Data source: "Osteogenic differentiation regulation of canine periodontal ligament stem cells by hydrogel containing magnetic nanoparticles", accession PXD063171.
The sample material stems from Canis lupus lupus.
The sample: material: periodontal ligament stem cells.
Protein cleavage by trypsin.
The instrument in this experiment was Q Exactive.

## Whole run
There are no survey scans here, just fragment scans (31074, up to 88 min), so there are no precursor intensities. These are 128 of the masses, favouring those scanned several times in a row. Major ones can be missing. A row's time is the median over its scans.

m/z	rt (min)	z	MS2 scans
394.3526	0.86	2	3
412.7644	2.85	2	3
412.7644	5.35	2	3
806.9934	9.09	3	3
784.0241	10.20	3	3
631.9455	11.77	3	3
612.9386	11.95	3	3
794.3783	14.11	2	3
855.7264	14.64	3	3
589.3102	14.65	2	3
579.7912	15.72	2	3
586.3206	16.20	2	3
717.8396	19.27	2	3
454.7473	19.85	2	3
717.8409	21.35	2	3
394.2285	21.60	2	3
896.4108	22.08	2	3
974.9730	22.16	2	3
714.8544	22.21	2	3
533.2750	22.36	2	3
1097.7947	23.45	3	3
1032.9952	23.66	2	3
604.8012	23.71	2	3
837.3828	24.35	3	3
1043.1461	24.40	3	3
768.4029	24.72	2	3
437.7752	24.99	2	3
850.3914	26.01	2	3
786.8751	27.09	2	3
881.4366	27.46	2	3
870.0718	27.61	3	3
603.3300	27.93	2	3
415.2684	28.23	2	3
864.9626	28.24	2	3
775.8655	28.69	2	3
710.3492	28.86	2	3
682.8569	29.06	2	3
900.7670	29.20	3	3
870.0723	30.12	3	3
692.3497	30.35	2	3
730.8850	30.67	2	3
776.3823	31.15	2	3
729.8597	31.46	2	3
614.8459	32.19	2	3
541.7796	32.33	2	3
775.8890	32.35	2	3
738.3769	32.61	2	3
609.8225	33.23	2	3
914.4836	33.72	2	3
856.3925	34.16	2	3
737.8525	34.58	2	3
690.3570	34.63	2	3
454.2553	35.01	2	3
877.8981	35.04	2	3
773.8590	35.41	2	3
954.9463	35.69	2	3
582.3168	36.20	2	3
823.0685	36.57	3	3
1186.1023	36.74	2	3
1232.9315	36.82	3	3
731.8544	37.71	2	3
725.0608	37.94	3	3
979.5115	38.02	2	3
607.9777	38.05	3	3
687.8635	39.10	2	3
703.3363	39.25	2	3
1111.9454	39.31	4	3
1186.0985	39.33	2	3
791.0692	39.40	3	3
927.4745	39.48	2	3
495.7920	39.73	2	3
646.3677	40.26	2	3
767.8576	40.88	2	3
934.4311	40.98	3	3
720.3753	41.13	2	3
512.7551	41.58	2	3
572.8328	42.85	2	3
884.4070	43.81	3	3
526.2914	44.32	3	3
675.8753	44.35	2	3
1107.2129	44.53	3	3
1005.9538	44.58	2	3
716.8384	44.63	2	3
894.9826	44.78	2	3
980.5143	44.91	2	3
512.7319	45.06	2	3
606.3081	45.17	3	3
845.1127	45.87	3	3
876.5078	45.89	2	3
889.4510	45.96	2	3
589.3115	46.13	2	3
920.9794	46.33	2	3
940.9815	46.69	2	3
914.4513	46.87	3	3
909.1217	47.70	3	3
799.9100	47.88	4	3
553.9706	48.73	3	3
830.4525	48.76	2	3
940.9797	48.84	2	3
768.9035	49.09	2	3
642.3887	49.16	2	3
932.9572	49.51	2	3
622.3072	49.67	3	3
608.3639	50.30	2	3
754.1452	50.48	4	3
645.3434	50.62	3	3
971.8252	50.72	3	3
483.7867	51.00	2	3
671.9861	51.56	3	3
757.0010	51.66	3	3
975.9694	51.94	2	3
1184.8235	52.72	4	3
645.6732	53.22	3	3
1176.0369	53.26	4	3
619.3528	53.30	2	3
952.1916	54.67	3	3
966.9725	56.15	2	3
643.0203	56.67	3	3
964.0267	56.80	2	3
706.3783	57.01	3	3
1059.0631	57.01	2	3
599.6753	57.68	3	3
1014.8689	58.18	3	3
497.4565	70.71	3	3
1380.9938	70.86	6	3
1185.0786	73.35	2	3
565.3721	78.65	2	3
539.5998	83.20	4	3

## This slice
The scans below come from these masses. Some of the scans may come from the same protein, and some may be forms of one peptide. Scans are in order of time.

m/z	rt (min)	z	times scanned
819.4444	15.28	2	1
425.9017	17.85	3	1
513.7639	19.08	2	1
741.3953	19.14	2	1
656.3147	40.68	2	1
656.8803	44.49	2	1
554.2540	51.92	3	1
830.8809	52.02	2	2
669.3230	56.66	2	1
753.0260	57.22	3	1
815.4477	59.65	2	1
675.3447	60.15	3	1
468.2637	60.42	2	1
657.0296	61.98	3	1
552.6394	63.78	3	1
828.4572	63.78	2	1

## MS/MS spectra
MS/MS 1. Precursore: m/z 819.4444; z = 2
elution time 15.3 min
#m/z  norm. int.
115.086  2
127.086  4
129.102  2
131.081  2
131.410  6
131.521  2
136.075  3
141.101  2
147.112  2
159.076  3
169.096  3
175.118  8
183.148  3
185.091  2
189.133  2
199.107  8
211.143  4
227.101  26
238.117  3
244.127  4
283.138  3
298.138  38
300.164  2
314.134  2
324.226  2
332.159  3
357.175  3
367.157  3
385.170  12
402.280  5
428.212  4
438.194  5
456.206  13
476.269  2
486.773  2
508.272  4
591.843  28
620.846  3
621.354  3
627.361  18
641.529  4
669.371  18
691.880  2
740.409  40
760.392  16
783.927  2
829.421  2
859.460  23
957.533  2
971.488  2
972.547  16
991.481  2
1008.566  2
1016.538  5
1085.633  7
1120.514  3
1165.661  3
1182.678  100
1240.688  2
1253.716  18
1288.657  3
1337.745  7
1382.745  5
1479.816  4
Ions assigned:
a_2: 131.081
AP-28 internal: 141.101
b_2: 159.076
AP internal: 169.096
y_1: 175.118
PL-28 internal: 183.148
SP internal: 185.091
PE-28 internal: 199.107
PL internal: 211.143
PE internal: 227.101
b_3-18: 238.117
PEA internal: 298.138
SPE internal: 314.134
PLL internal: 324.226
a_4: 357.175
b_4-18: 367.157
b_4: 385.170
y_3: 402.280
a_5: 428.212
b_5-18: 438.194
b_5: 456.206
y_8^2: 486.773
PEAPL internal: 508.272
y_10^2: 591.843
PEAPLL internal: 621.354
y_11^2: 627.361
y_12^2: 691.880
y_13^2: 740.409
y_6: 760.392
y_14^2: 783.927
y_7: 859.460
y_8: 972.547
y_9: 1085.633
y_10-17: 1165.661
y_10: 1182.678
y_11: 1253.716
y_12: 1382.745
y_13: 1479.816
Candidate: ASPEAPLLVNEDVKR (prob. 99%)

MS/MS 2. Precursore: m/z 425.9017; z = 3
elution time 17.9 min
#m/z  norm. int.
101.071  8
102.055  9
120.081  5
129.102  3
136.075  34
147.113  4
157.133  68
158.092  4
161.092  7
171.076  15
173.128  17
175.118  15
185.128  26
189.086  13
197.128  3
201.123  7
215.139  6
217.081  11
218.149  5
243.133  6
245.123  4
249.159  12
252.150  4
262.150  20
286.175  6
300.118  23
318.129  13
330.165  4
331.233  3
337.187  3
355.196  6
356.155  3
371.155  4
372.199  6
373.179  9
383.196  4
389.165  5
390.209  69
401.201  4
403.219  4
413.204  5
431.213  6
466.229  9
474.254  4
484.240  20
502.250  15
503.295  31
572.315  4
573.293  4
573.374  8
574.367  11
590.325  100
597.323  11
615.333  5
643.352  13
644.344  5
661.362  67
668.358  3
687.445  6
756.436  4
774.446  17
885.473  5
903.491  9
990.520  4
Ions assigned:
immonium Q: 101.071
immonium E: 102.055
a_2: 157.133
y_1-17: 158.092
TS-28 internal: 161.092
TS-18 internal: 171.076
SL-28 internal: 173.128
y_1: 175.118
b_2: 185.128
TS internal: 189.086
LT-18 internal: 197.128
SL internal: 201.123
LT internal: 215.139
SE internal: 217.081
EI internal: 243.133
y_2-17: 245.123
y_4^2: 252.150
y_2: 262.150
b_3: 286.175
TSE-18 internal: 300.118
TSE internal: 318.129
SEI internal: 330.165
b_4-18: 355.196
y_3-18: 372.199
y_3-17: 373.179
y_3: 390.209
SEIA internal: 401.201
LTSE internal: 431.213
a_5: 474.254
b_5-18: 484.240
b_5: 502.250
y_4: 503.295
y_5-18: 572.315
y_5-17: 573.293
y_5: 590.325
b_6-18: 597.323
b_6: 615.333
y_6-18: 643.352
y_6: 661.362
b_7-18: 668.358
y_7-18: 756.436
y_7: 774.446
y_8-18: 885.473
y_8: 903.491
y_9: 990.520
Candidate: ALTSEIASLQSR (prob. 99%)

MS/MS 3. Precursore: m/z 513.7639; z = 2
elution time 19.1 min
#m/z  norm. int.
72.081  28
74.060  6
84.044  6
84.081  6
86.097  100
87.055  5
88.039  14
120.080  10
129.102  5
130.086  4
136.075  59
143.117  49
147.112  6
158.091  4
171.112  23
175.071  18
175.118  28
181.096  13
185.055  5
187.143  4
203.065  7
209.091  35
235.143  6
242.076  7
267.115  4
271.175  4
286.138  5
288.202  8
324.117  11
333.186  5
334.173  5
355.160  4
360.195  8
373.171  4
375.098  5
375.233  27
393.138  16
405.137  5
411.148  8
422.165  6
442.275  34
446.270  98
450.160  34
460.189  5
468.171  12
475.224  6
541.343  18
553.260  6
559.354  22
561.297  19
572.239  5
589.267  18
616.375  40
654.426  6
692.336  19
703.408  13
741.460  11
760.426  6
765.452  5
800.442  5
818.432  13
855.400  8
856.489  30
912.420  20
Ions assigned:
a_1: 84.044
immonium L/I: 86.097
immonium D: 88.039
y_1-17: 158.091
DS-28 internal: 175.071
y_1: 175.118
a_2: 181.096
DS-18 internal: 185.055
DS internal: 203.065
b_2: 209.091
y_2-17: 271.175
y_2: 288.202
b_3: 324.117
y_3: 375.233
b_4-18: 393.138
b_4: 411.148
y_4: 446.270
b_5-18: 450.160
b_5: 468.171
y_5-18: 541.343
y_5: 559.354
y_6: 616.375
y_7: 703.408
y_8: 818.432
Candidate: [Gln->pyro-Glu]-QPDSGIASIR (prob. 99%)
Further peaks fit a co-eluting peptide: AVDSLVPIGR (2+, m/z 513.80): b_2 171.112, b_3 286.138, b_4 373.171, y_4 442.275, y_6 654.426, y_7 741.460, y_8 856.489

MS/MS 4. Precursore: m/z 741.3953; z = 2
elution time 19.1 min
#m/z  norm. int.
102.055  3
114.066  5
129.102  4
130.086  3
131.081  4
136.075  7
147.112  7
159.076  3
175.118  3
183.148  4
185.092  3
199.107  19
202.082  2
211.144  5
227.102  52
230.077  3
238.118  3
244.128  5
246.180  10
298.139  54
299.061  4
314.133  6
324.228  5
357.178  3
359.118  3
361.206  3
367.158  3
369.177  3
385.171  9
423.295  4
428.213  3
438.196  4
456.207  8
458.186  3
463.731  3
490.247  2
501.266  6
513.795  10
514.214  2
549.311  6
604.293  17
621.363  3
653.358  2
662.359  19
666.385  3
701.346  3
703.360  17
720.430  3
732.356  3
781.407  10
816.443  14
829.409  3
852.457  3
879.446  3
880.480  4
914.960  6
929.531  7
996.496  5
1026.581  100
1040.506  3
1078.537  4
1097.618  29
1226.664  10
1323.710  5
Relative to scan 1, the neutral mass is about 156.10 Da lighter. The peaks in common include scan 1's b_2, b_4 and b_5. Moved by the same mass: scan 1's y_3 to 246.180 (y_2 here), y_6 to 604.293 (y_5 here), y_7 to 703.360 (y_6 here), y_8 to 816.443 (y_7 here), y_9 to 929.531 (y_8 here).
Ions assigned:
immonium E: 102.055
y_1-18: 129.102
y_1-17: 130.086
a_2: 131.081
y_1: 147.112
b_2: 159.076
PL-28 internal: 183.148
SP internal: 185.092
PE-28 internal: 199.107
PL internal: 211.144
PE internal: 227.102
b_3-18: 238.118
y_2: 246.180
PEA internal: 298.139
SPE internal: 314.133
PLL internal: 324.228
a_4: 357.178
NED internal: 359.118
y_3: 361.206
b_4-18: 367.158
b_4: 385.171
PLLV internal: 423.295
a_5: 428.213
b_5-18: 438.196
b_5: 456.207
VNED internal: 458.186
y_4: 490.247
y_9^2: 513.795
y_10^2: 549.311
y_5: 604.293
PEAPLL internal: 621.363
y_12-18^2: 653.358
y_12^2: 662.359
PLLVNE internal: 666.385
y_6: 703.360
y_7: 816.443
y_8: 929.531
y_9: 1026.581
y_10: 1097.618
y_11: 1226.664
y_12: 1323.710
Candidate: ASPEAPLLVNEDVK (prob. 99%)

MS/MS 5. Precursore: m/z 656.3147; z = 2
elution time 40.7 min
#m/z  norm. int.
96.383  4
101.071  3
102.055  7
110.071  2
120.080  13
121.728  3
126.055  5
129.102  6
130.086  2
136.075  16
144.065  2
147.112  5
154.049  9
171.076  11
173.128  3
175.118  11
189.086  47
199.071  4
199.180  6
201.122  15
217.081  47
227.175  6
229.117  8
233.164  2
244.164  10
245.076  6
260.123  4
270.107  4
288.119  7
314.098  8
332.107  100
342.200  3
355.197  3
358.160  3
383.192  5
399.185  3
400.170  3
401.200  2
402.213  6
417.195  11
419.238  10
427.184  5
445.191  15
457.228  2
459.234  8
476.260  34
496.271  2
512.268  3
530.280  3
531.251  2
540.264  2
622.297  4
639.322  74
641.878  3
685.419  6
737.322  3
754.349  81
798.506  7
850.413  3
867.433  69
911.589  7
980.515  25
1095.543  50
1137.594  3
Ions assigned:
immonium E: 102.055
immonium F: 120.080
immonium Y: 136.075
y_1: 175.118
a_2: 189.086
b_2-18: 199.071
LL-28 internal: 199.180
DL-28 internal: 201.122
b_2: 217.081
LL internal: 227.175
DL internal: 229.117
ED internal: 245.076
b_3-18: 314.098
b_3: 332.107
DLL internal: 342.200
EDL internal: 358.160
y_3-17: 402.213
a_4: 417.195
y_3: 419.238
b_4-18: 427.184
b_4: 445.191
DLLD internal: 457.228
y_4-17: 459.234
y_4: 476.260
b_5-18: 540.264
y_5-17: 622.297
y_5: 639.322
y_6-17: 737.322
y_6: 754.349
y_7-17: 850.413
y_7: 867.433
y_8: 980.515
y_9: 1095.543
Candidate: SEDLLDYGPFR (prob. 99%)
Further peaks fit a co-eluting peptide: ESALILLQTVPK (2+, m/z 656.40): y_1 147.112, y_2 244.164, b_3 288.119, b_4 401.200, y_6 685.419, y_7 798.506, y_8 911.589

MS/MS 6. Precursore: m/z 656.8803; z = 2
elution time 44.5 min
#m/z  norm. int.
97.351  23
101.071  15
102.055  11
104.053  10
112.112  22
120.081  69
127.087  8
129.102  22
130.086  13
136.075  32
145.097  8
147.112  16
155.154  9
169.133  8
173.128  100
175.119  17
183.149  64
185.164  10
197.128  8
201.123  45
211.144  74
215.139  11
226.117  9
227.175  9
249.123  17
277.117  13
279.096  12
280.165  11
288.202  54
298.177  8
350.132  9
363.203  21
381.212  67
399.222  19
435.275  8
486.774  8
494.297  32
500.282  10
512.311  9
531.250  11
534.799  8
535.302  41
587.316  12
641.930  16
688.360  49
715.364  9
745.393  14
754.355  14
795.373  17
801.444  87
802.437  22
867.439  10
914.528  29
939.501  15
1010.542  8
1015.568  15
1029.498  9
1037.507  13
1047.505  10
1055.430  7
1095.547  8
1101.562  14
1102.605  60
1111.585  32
Ions assigned:
a_1: 112.112
y_1: 175.119
a_2: 183.149
TI-18 internal: 197.128
b_2: 211.144
TI internal: 215.139
IL internal: 227.175
b_3-18: 280.165
y_2: 288.202
b_3: 298.177
b_4-18: 381.212
b_4: 399.222
b_5-18: 494.297
y_4: 500.282
b_5: 512.311
y_5: 587.316
y_6: 688.360
y_7: 801.444
y_8: 914.528
y_9: 1015.568
y_10: 1102.605
Candidate: [Delta:H(2)C(2)]-IASTILTSPDLR (prob. 85%) or none of these (prob. 15%)

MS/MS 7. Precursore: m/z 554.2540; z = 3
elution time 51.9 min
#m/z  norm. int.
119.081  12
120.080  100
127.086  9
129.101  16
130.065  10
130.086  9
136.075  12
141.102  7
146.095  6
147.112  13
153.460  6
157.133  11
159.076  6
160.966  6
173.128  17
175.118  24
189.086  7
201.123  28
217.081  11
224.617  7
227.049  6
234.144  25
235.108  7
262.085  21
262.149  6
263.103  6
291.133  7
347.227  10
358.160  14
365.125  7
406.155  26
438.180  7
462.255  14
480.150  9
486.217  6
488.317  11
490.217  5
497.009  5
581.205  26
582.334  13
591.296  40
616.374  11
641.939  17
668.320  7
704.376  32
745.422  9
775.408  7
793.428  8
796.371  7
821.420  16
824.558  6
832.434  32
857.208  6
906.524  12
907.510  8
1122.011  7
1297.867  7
Ions assigned:
immonium F: 120.080
y_1-18: 129.101
y_1-17: 130.086
y_1: 147.112
TG internal: 159.076
IS-28 internal: 173.128
IS internal: 201.123
y_2: 234.144
FD-28 internal: 235.108
b_2: 262.085
FD internal: 263.103
y_3: 347.227
IED internal: 358.160
C[Carbamidomethyl]GF internal: 365.125
y_4: 462.255
C[Carbamidomethyl]GFD internal: 480.150
b_5: 581.205
y_5: 591.296
y_6: 704.376
y_7: 775.408
y_8: 832.434
Candidate: TC[Carbamidomethyl]GFDFTGAIEDISK (prob. 99%)

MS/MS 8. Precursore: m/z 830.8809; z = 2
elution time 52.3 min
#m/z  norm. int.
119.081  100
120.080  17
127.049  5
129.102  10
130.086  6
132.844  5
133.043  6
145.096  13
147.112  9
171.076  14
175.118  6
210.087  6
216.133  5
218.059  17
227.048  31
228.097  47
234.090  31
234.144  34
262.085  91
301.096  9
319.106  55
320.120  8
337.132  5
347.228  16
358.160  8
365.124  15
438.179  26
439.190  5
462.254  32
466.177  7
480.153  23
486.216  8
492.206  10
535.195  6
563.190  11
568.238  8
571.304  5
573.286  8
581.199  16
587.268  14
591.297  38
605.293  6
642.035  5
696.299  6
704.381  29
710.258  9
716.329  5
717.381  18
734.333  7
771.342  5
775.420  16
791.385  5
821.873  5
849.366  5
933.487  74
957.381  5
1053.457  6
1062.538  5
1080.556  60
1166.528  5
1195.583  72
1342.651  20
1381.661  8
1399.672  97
Same neutral mass as scan 7, at another charge and at about the same time. The peaks in common include scan 7's b_5, y_1, y_2, y_3, y_4, y_5, y_6 and y_7.
Ions assigned:
immonium F: 120.080
y_1-18: 129.102
y_1-17: 130.086
immonium C(cam): 133.043
y_1: 147.112
y_2-18: 216.133
C[Carbamidomethyl]G internal: 218.059
a_2: 234.090
y_2: 234.144
b_2: 262.085
b_3-18: 301.096
b_3: 319.106
y_3: 347.228
IED internal: 358.160
C[Carbamidomethyl]GF internal: 365.124
a_4: 438.179
y_4: 462.254
b_4: 466.177
C[Carbamidomethyl]GFD internal: 480.153
b_5-18: 563.190
y_5-18: 573.286
b_5: 581.199
y_5: 591.297
y_6: 704.381
b_6-18: 710.258
y_14-18^2: 771.342
y_7: 775.420
p-18^2: 821.873
y_9: 933.487
b_9: 957.381
y_10-18: 1062.538
y_10: 1080.556
y_11: 1195.583
y_12: 1342.651
y_13-18: 1381.661
y_13: 1399.672
Candidate: TC[Carbamidomethyl]GFDFTGAIEDISK (prob. 99%)

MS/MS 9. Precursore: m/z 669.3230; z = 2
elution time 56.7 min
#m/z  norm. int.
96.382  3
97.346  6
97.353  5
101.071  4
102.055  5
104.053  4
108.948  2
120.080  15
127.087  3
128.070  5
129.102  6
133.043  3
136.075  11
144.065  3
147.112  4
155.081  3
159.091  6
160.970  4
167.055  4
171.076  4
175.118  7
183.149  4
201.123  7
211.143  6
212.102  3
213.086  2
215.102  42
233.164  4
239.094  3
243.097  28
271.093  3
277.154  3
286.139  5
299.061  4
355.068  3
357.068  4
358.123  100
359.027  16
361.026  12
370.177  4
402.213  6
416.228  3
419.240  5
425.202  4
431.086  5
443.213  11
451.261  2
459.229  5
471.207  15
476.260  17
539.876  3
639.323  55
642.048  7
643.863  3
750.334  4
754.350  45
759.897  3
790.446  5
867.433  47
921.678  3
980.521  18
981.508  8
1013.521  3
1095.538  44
Against scan 5, this peptide measures about 26.02 Da heavier. The peaks in common include scan 5's y_1, y_3, y_4, y_5, y_6, y_7, y_8 and y_9. Moved by the same mass: scan 5's b_2 to 243.097, b_3 to 358.123, b_4 to 471.207.
Ions assigned:
immonium E: 102.055
immonium F: 120.080
GP-28 internal: 127.087
immonium Y: 136.075
GP internal: 155.081
y_1: 175.118
a_2: 215.102
b_2: 243.097
b_3: 358.123
y_3-17: 402.213
y_3: 419.240
a_4: 443.213
y_4-17: 459.229
b_4: 471.207
y_4: 476.260
y_5: 639.323
y_6: 754.350
y_7: 867.433
y_8: 980.521
y_9: 1095.538
Candidate: [Delta:H(2)C(2)]-SEDLLDYGPFR (prob. 85%) or none of these (prob. 15%)

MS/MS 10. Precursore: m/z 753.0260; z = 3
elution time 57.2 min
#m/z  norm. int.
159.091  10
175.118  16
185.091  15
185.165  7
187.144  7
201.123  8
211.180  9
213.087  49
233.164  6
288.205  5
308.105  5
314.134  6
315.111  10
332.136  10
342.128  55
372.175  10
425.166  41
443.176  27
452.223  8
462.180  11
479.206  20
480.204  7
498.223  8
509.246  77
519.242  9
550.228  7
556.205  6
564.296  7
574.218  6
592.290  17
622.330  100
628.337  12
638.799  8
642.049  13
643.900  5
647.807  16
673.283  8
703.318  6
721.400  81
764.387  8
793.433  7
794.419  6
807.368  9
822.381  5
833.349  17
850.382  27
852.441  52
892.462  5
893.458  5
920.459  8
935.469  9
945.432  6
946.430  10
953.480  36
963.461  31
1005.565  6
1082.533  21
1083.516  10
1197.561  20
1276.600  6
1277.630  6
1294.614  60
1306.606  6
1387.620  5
Ions assigned:
y_1: 175.118
PD-28 internal: 185.091
PD internal: 213.087
C[Carbamidomethyl]F internal: 308.105
b_2-18: 314.134
b_2-17: 315.111
b_2: 332.136
PDE internal: 342.128
IEE internal: 372.175
PDET internal: 443.176
y_3: 452.223
b_3-17: 462.180
b_3: 479.206
y_4: 509.246
FIEE internal: 519.242
C[Carbamidomethyl]FIE internal: 550.228
a_4: 564.296
PDETM internal: 574.218
b_4: 592.290
y_5: 622.330
y_11-18^2: 638.799
y_11^2: 647.807
PDETMV internal: 673.283
b_11^2: 703.318
y_6: 721.400
a_6: 822.381
b_6-17: 833.349
b_6: 850.382
y_7: 852.441
y_8-18: 935.469
b_7-18: 945.432
b_7-17: 946.430
y_8: 953.480
b_7: 963.461
y_9: 1082.533
y_10: 1197.561
y_11-18: 1276.600
y_11: 1294.614
b_11-18: 1387.620
Candidate: [Carbamyl]-KC[Carbamidomethyl]FIEEIPDETMVIGNYR (prob. 65%) or K[Carbamyl]C[Carbamidomethyl]FIEEIPDETMVIGNYR (prob. 25%)
The fragments leave the site open.

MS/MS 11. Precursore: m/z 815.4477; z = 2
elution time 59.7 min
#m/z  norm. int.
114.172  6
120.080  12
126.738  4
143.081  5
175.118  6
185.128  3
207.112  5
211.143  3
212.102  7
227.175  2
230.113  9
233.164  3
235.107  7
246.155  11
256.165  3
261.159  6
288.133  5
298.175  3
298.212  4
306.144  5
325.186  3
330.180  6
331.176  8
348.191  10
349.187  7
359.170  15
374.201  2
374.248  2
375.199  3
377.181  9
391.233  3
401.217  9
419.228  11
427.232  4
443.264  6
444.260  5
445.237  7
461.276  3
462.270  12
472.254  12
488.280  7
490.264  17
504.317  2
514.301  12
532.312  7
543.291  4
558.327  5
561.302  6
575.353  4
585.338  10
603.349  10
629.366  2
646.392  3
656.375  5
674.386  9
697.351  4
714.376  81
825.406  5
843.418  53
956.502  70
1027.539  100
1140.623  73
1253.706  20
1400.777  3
Ions assigned:
immonium F: 120.080
b_2: 143.081
y_1: 175.118
LA internal: 185.128
SF-28 internal: 207.112
b_3-18: 212.102
LL internal: 227.175
b_3: 230.113
FL-28 internal: 233.164
SF internal: 235.107
y_2: 246.155
FL internal: 261.159
ASF-18 internal: 288.133
LLA internal: 298.212
ASF internal: 306.144
SFL-18 internal: 330.180
SFL internal: 348.191
a_4: 349.187
b_4-18: 359.170
y_3: 375.199
b_4: 377.181
ASFL internal: 419.228
SFLL internal: 461.276
a_5: 462.270
b_5-18: 472.254
y_4: 488.280
b_5: 490.264
a_6: 575.353
b_6-18: 585.338
b_6: 603.349
a_7: 646.392
b_7-18: 656.375
b_7: 674.386
y_6-17: 697.351
y_6: 714.376
y_7-18: 825.406
y_7: 843.418
y_8: 956.502
y_9: 1027.539
y_10: 1140.623
y_11: 1253.706
y_12: 1400.777
Candidate: AASFLLALEPELEAR (prob. 99%)

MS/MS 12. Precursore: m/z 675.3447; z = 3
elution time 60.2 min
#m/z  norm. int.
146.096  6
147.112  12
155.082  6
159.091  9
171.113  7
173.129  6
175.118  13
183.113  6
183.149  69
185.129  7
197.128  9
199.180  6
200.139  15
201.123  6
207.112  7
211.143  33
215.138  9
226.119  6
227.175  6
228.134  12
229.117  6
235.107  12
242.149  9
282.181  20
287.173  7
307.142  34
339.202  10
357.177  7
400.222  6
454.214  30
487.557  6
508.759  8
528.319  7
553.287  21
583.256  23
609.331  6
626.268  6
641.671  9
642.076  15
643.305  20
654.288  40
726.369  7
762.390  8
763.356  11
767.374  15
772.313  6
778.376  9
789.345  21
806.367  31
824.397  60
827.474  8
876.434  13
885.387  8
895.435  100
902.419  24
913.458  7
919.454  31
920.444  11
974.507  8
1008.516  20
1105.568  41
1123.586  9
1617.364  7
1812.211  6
Ions assigned:
y_1: 147.112
GL internal: 171.113
LP-28 internal: 183.149
IA internal: 185.129
a_2: 200.139
LD-28 internal: 201.123
LP internal: 211.143
b_2: 228.134
LD internal: 229.117
IAG internal: 242.149
PIA internal: 282.181
y_2: 307.142
PIAG internal: 339.202
y_3: 454.214
b_8^2: 508.759
y_10^2: 553.287
y_4: 583.256
b_5-17: 626.268
b_5: 643.305
y_5: 654.288
y_6: 767.374
a_6: 778.376
b_6-17: 789.345
b_6: 806.367
y_7: 824.397
y_8: 895.435
b_7-17: 902.419
b_7: 919.454
y_9: 1008.516
y_10: 1105.568
Candidate: NLDK[Carbamyl]EYLPIAGLAEFC[Carbamidomethyl]K (prob. 85%) or none of these (prob. 15%)

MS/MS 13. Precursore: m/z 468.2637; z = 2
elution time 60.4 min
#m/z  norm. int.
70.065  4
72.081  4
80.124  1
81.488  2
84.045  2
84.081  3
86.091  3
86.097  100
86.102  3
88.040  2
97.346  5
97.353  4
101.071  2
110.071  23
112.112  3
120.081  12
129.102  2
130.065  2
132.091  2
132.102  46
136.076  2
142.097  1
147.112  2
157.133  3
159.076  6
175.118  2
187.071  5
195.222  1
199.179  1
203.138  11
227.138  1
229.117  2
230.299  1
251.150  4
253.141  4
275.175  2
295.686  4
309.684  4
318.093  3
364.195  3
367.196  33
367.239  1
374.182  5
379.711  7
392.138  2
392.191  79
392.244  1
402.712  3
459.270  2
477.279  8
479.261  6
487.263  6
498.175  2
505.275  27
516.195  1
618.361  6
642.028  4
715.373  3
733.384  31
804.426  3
Ions assigned:
immonium L/I: 86.097
immonium D: 88.040
immonium H: 110.071
a_1: 112.112
y_1: 132.102
DA-28 internal: 159.076
DA internal: 187.071
y_2: 203.138
a_2: 227.138
LD internal: 229.117
HI internal: 251.150
b_4^2: 253.141
b_5^2: 309.684
a_3: 364.195
b_6^2: 367.196
b_3-18: 374.182
b_3: 392.191
b_7^2: 402.712
a_4: 477.279
DHIL internal: 479.261
b_4-18: 487.263
b_4: 505.275
b_5: 618.361
b_6-18: 715.373
b_6: 733.384
b_7: 804.426
Candidate: [Delta:H(2)C(2)]-IDHILDAL (prob. 60%) or none of these (prob. 40%)

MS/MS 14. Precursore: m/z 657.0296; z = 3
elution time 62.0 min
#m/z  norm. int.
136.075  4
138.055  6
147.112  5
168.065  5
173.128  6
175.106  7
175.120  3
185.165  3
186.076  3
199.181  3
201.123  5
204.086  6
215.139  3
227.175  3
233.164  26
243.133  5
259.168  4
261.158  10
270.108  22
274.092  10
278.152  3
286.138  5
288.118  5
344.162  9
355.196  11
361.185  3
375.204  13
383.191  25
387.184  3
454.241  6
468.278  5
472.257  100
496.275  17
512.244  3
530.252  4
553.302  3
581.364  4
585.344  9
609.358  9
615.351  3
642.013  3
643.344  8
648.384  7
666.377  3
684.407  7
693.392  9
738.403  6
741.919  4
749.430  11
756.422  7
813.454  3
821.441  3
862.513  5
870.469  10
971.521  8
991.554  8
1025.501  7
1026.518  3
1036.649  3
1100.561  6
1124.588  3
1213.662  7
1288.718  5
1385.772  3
Ions assigned:
y_1: 147.112
II-28 internal: 199.181
LE-28 internal: 215.139
II internal: 227.175
a_2: 233.164
LE internal: 243.133
b_2: 261.158
PGD internal: 270.108
y_2: 278.152
GDI internal: 286.138
ETG internal: 288.118
y_3: 375.204
PGDI internal: 383.191
TGEV internal: 387.184
y_4: 472.257
PGDII internal: 496.275
b_5-18: 512.244
b_5: 530.252
y_5: 585.344
PGDIIL internal: 609.358
a_6: 615.351
b_6: 643.344
y_6: 684.407
b_7: 756.422
y_7: 813.454
y_8: 870.469
y_9: 971.521
y_10: 1100.561
y_11: 1213.662
Candidate: IFPGDIILETGEVIPPMK (prob. 99%)

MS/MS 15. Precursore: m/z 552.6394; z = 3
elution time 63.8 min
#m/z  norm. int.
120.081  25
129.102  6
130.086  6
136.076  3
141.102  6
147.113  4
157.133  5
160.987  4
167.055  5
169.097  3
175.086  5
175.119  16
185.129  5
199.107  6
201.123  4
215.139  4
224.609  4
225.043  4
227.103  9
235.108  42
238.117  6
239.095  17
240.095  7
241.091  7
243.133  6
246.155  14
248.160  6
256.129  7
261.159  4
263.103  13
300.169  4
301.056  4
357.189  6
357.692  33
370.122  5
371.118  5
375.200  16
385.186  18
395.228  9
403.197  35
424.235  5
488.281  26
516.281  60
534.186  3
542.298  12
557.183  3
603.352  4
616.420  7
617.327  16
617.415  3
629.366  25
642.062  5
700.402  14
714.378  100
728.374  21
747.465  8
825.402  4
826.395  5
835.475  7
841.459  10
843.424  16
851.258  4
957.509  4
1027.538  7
Compared with scan 11, the neutral mass is about 26.02 Da heavier. Recurring here: that scan's y_1, y_2, y_3, y_4, y_6, y_7 and y_9. Moved by the same mass: that scan's b_2 to 169.097, b_3 to 256.129, b_4 to 403.197, b_5 to 516.281, b_6 to 629.366.
Ions assigned:
immonium F: 120.081
a_2: 141.102
LA-28 internal: 157.133
b_2: 169.097
y_1: 175.119
LA internal: 185.129
EP-28 internal: 199.107
LE-28 internal: 215.139
EP internal: 227.103
SF internal: 235.108
b_3-18: 238.117
LE internal: 243.133
y_2: 246.155
b_3: 256.129
FL internal: 261.159
y_3-18: 357.189
y_6^2: 357.692
y_3: 375.200
b_4-18: 385.186
b_4: 403.197
y_4: 488.281
b_5: 516.281
y_5: 617.327
b_6: 629.366
b_7: 700.402
y_6: 714.378
y_7-18: 825.402
y_7-17: 826.395
y_7: 843.424
y_9: 1027.538
Candidate: [Delta:H(2)C(2)]-AASFLLALEPELEAR (prob. 90%)

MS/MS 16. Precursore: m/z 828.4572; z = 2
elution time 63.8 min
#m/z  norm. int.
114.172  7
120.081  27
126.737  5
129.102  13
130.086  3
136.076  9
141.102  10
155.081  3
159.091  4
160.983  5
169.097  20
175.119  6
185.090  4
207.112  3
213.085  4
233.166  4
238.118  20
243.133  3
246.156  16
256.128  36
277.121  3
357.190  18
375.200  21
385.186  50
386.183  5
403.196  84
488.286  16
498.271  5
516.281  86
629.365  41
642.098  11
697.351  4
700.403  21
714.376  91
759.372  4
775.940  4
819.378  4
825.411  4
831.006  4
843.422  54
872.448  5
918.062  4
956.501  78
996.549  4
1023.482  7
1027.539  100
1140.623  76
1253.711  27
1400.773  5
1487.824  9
The same neutral mass as scan 15, in a different charge state and at about the same time. Shared peaks include scan 15's b_7, y_1, y_2, y_3, y_4, y_6, y_7 and y_9.
Ions assigned:
immonium F: 120.081
a_2: 141.102
b_2: 169.097
y_1: 175.119
b_3-18: 238.118
LE internal: 243.133
y_2: 246.156
b_3: 256.128
y_3-18: 357.190
y_3: 375.200
b_4-18: 385.186
b_4: 403.196
y_4: 488.286
b_5-18: 498.271
b_5: 516.281
b_6: 629.365
y_6-17: 697.351
b_7: 700.403
y_6: 714.376
y_7-18: 825.411
y_7: 843.422
y_8: 956.501
y_9: 1027.539
y_10: 1140.623
y_11: 1253.711
y_12: 1400.773
Candidate: [Delta:H(2)C(2)]-AASFLLALEPELEAR (prob. 90%)

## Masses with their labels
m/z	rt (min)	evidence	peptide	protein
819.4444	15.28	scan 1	ASPEAPLLVNEDVKR	RPN1
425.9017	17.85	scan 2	ALTSEIASLQSR	RPN1
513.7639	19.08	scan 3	[Gln->pyro-Glu]-QPDSGIASIR	RPN1
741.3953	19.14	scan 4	ASPEAPLLVNEDVK	RPN1
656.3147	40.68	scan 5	SEDLLDYGPFR	RPN1
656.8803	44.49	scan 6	[Delta:H(2)C(2)]-IASTILTSPDLR	GOT2
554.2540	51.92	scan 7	TC[Carbamidomethyl]GFDFTGAIEDISK	GOT2
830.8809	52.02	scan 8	TC[Carbamidomethyl]GFDFTGAIEDISK	GOT2
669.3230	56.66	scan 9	[Delta:H(2)C(2)]-SEDLLDYGPFR	RPN1
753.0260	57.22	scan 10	[Carbamyl]-KC[Carbamidomethyl]FIEEIPDETMVIGNYR (site uncertain)	TMED9
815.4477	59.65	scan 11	AASFLLALEPELEAR	RPN1
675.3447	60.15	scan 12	NLDK[Carbamyl]EYLPIAGLAEFC[Carbamidomethyl]K	GOT2
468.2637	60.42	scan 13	[Delta:H(2)C(2)]-IDHILDAL (uncertain)	RPN1, if the peptide is right
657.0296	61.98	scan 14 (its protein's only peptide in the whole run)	IFPGDIILETGEVIPPMK	NDUFB6 (rests on one peptide)
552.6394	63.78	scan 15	[Delta:H(2)C(2)]-AASFLLALEPELEAR	RPN1
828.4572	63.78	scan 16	[Delta:H(2)C(2)]-AASFLLALEPELEAR	RPN1

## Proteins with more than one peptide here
- Scans 1, 2, 3, 4, 5, 9, 11, 15 and 16: 6 peptides of Dolichyl-diphosphooligosaccharide--protein glycosyltransferase subunit 1 (RPN1, E2RQ08). These scans cover residues 24-38, 66-80, 194-204, 269-278 and 525-536 of its 607 residues. Scan 13 may belong here too.
- Scans 6, 7, 8 and 12: 3 peptides of Aspartate aminotransferase (GOT2, A0A8C0LW07). These scans cover residues 91-107, 186-200 and 326-337 of its 430 residues.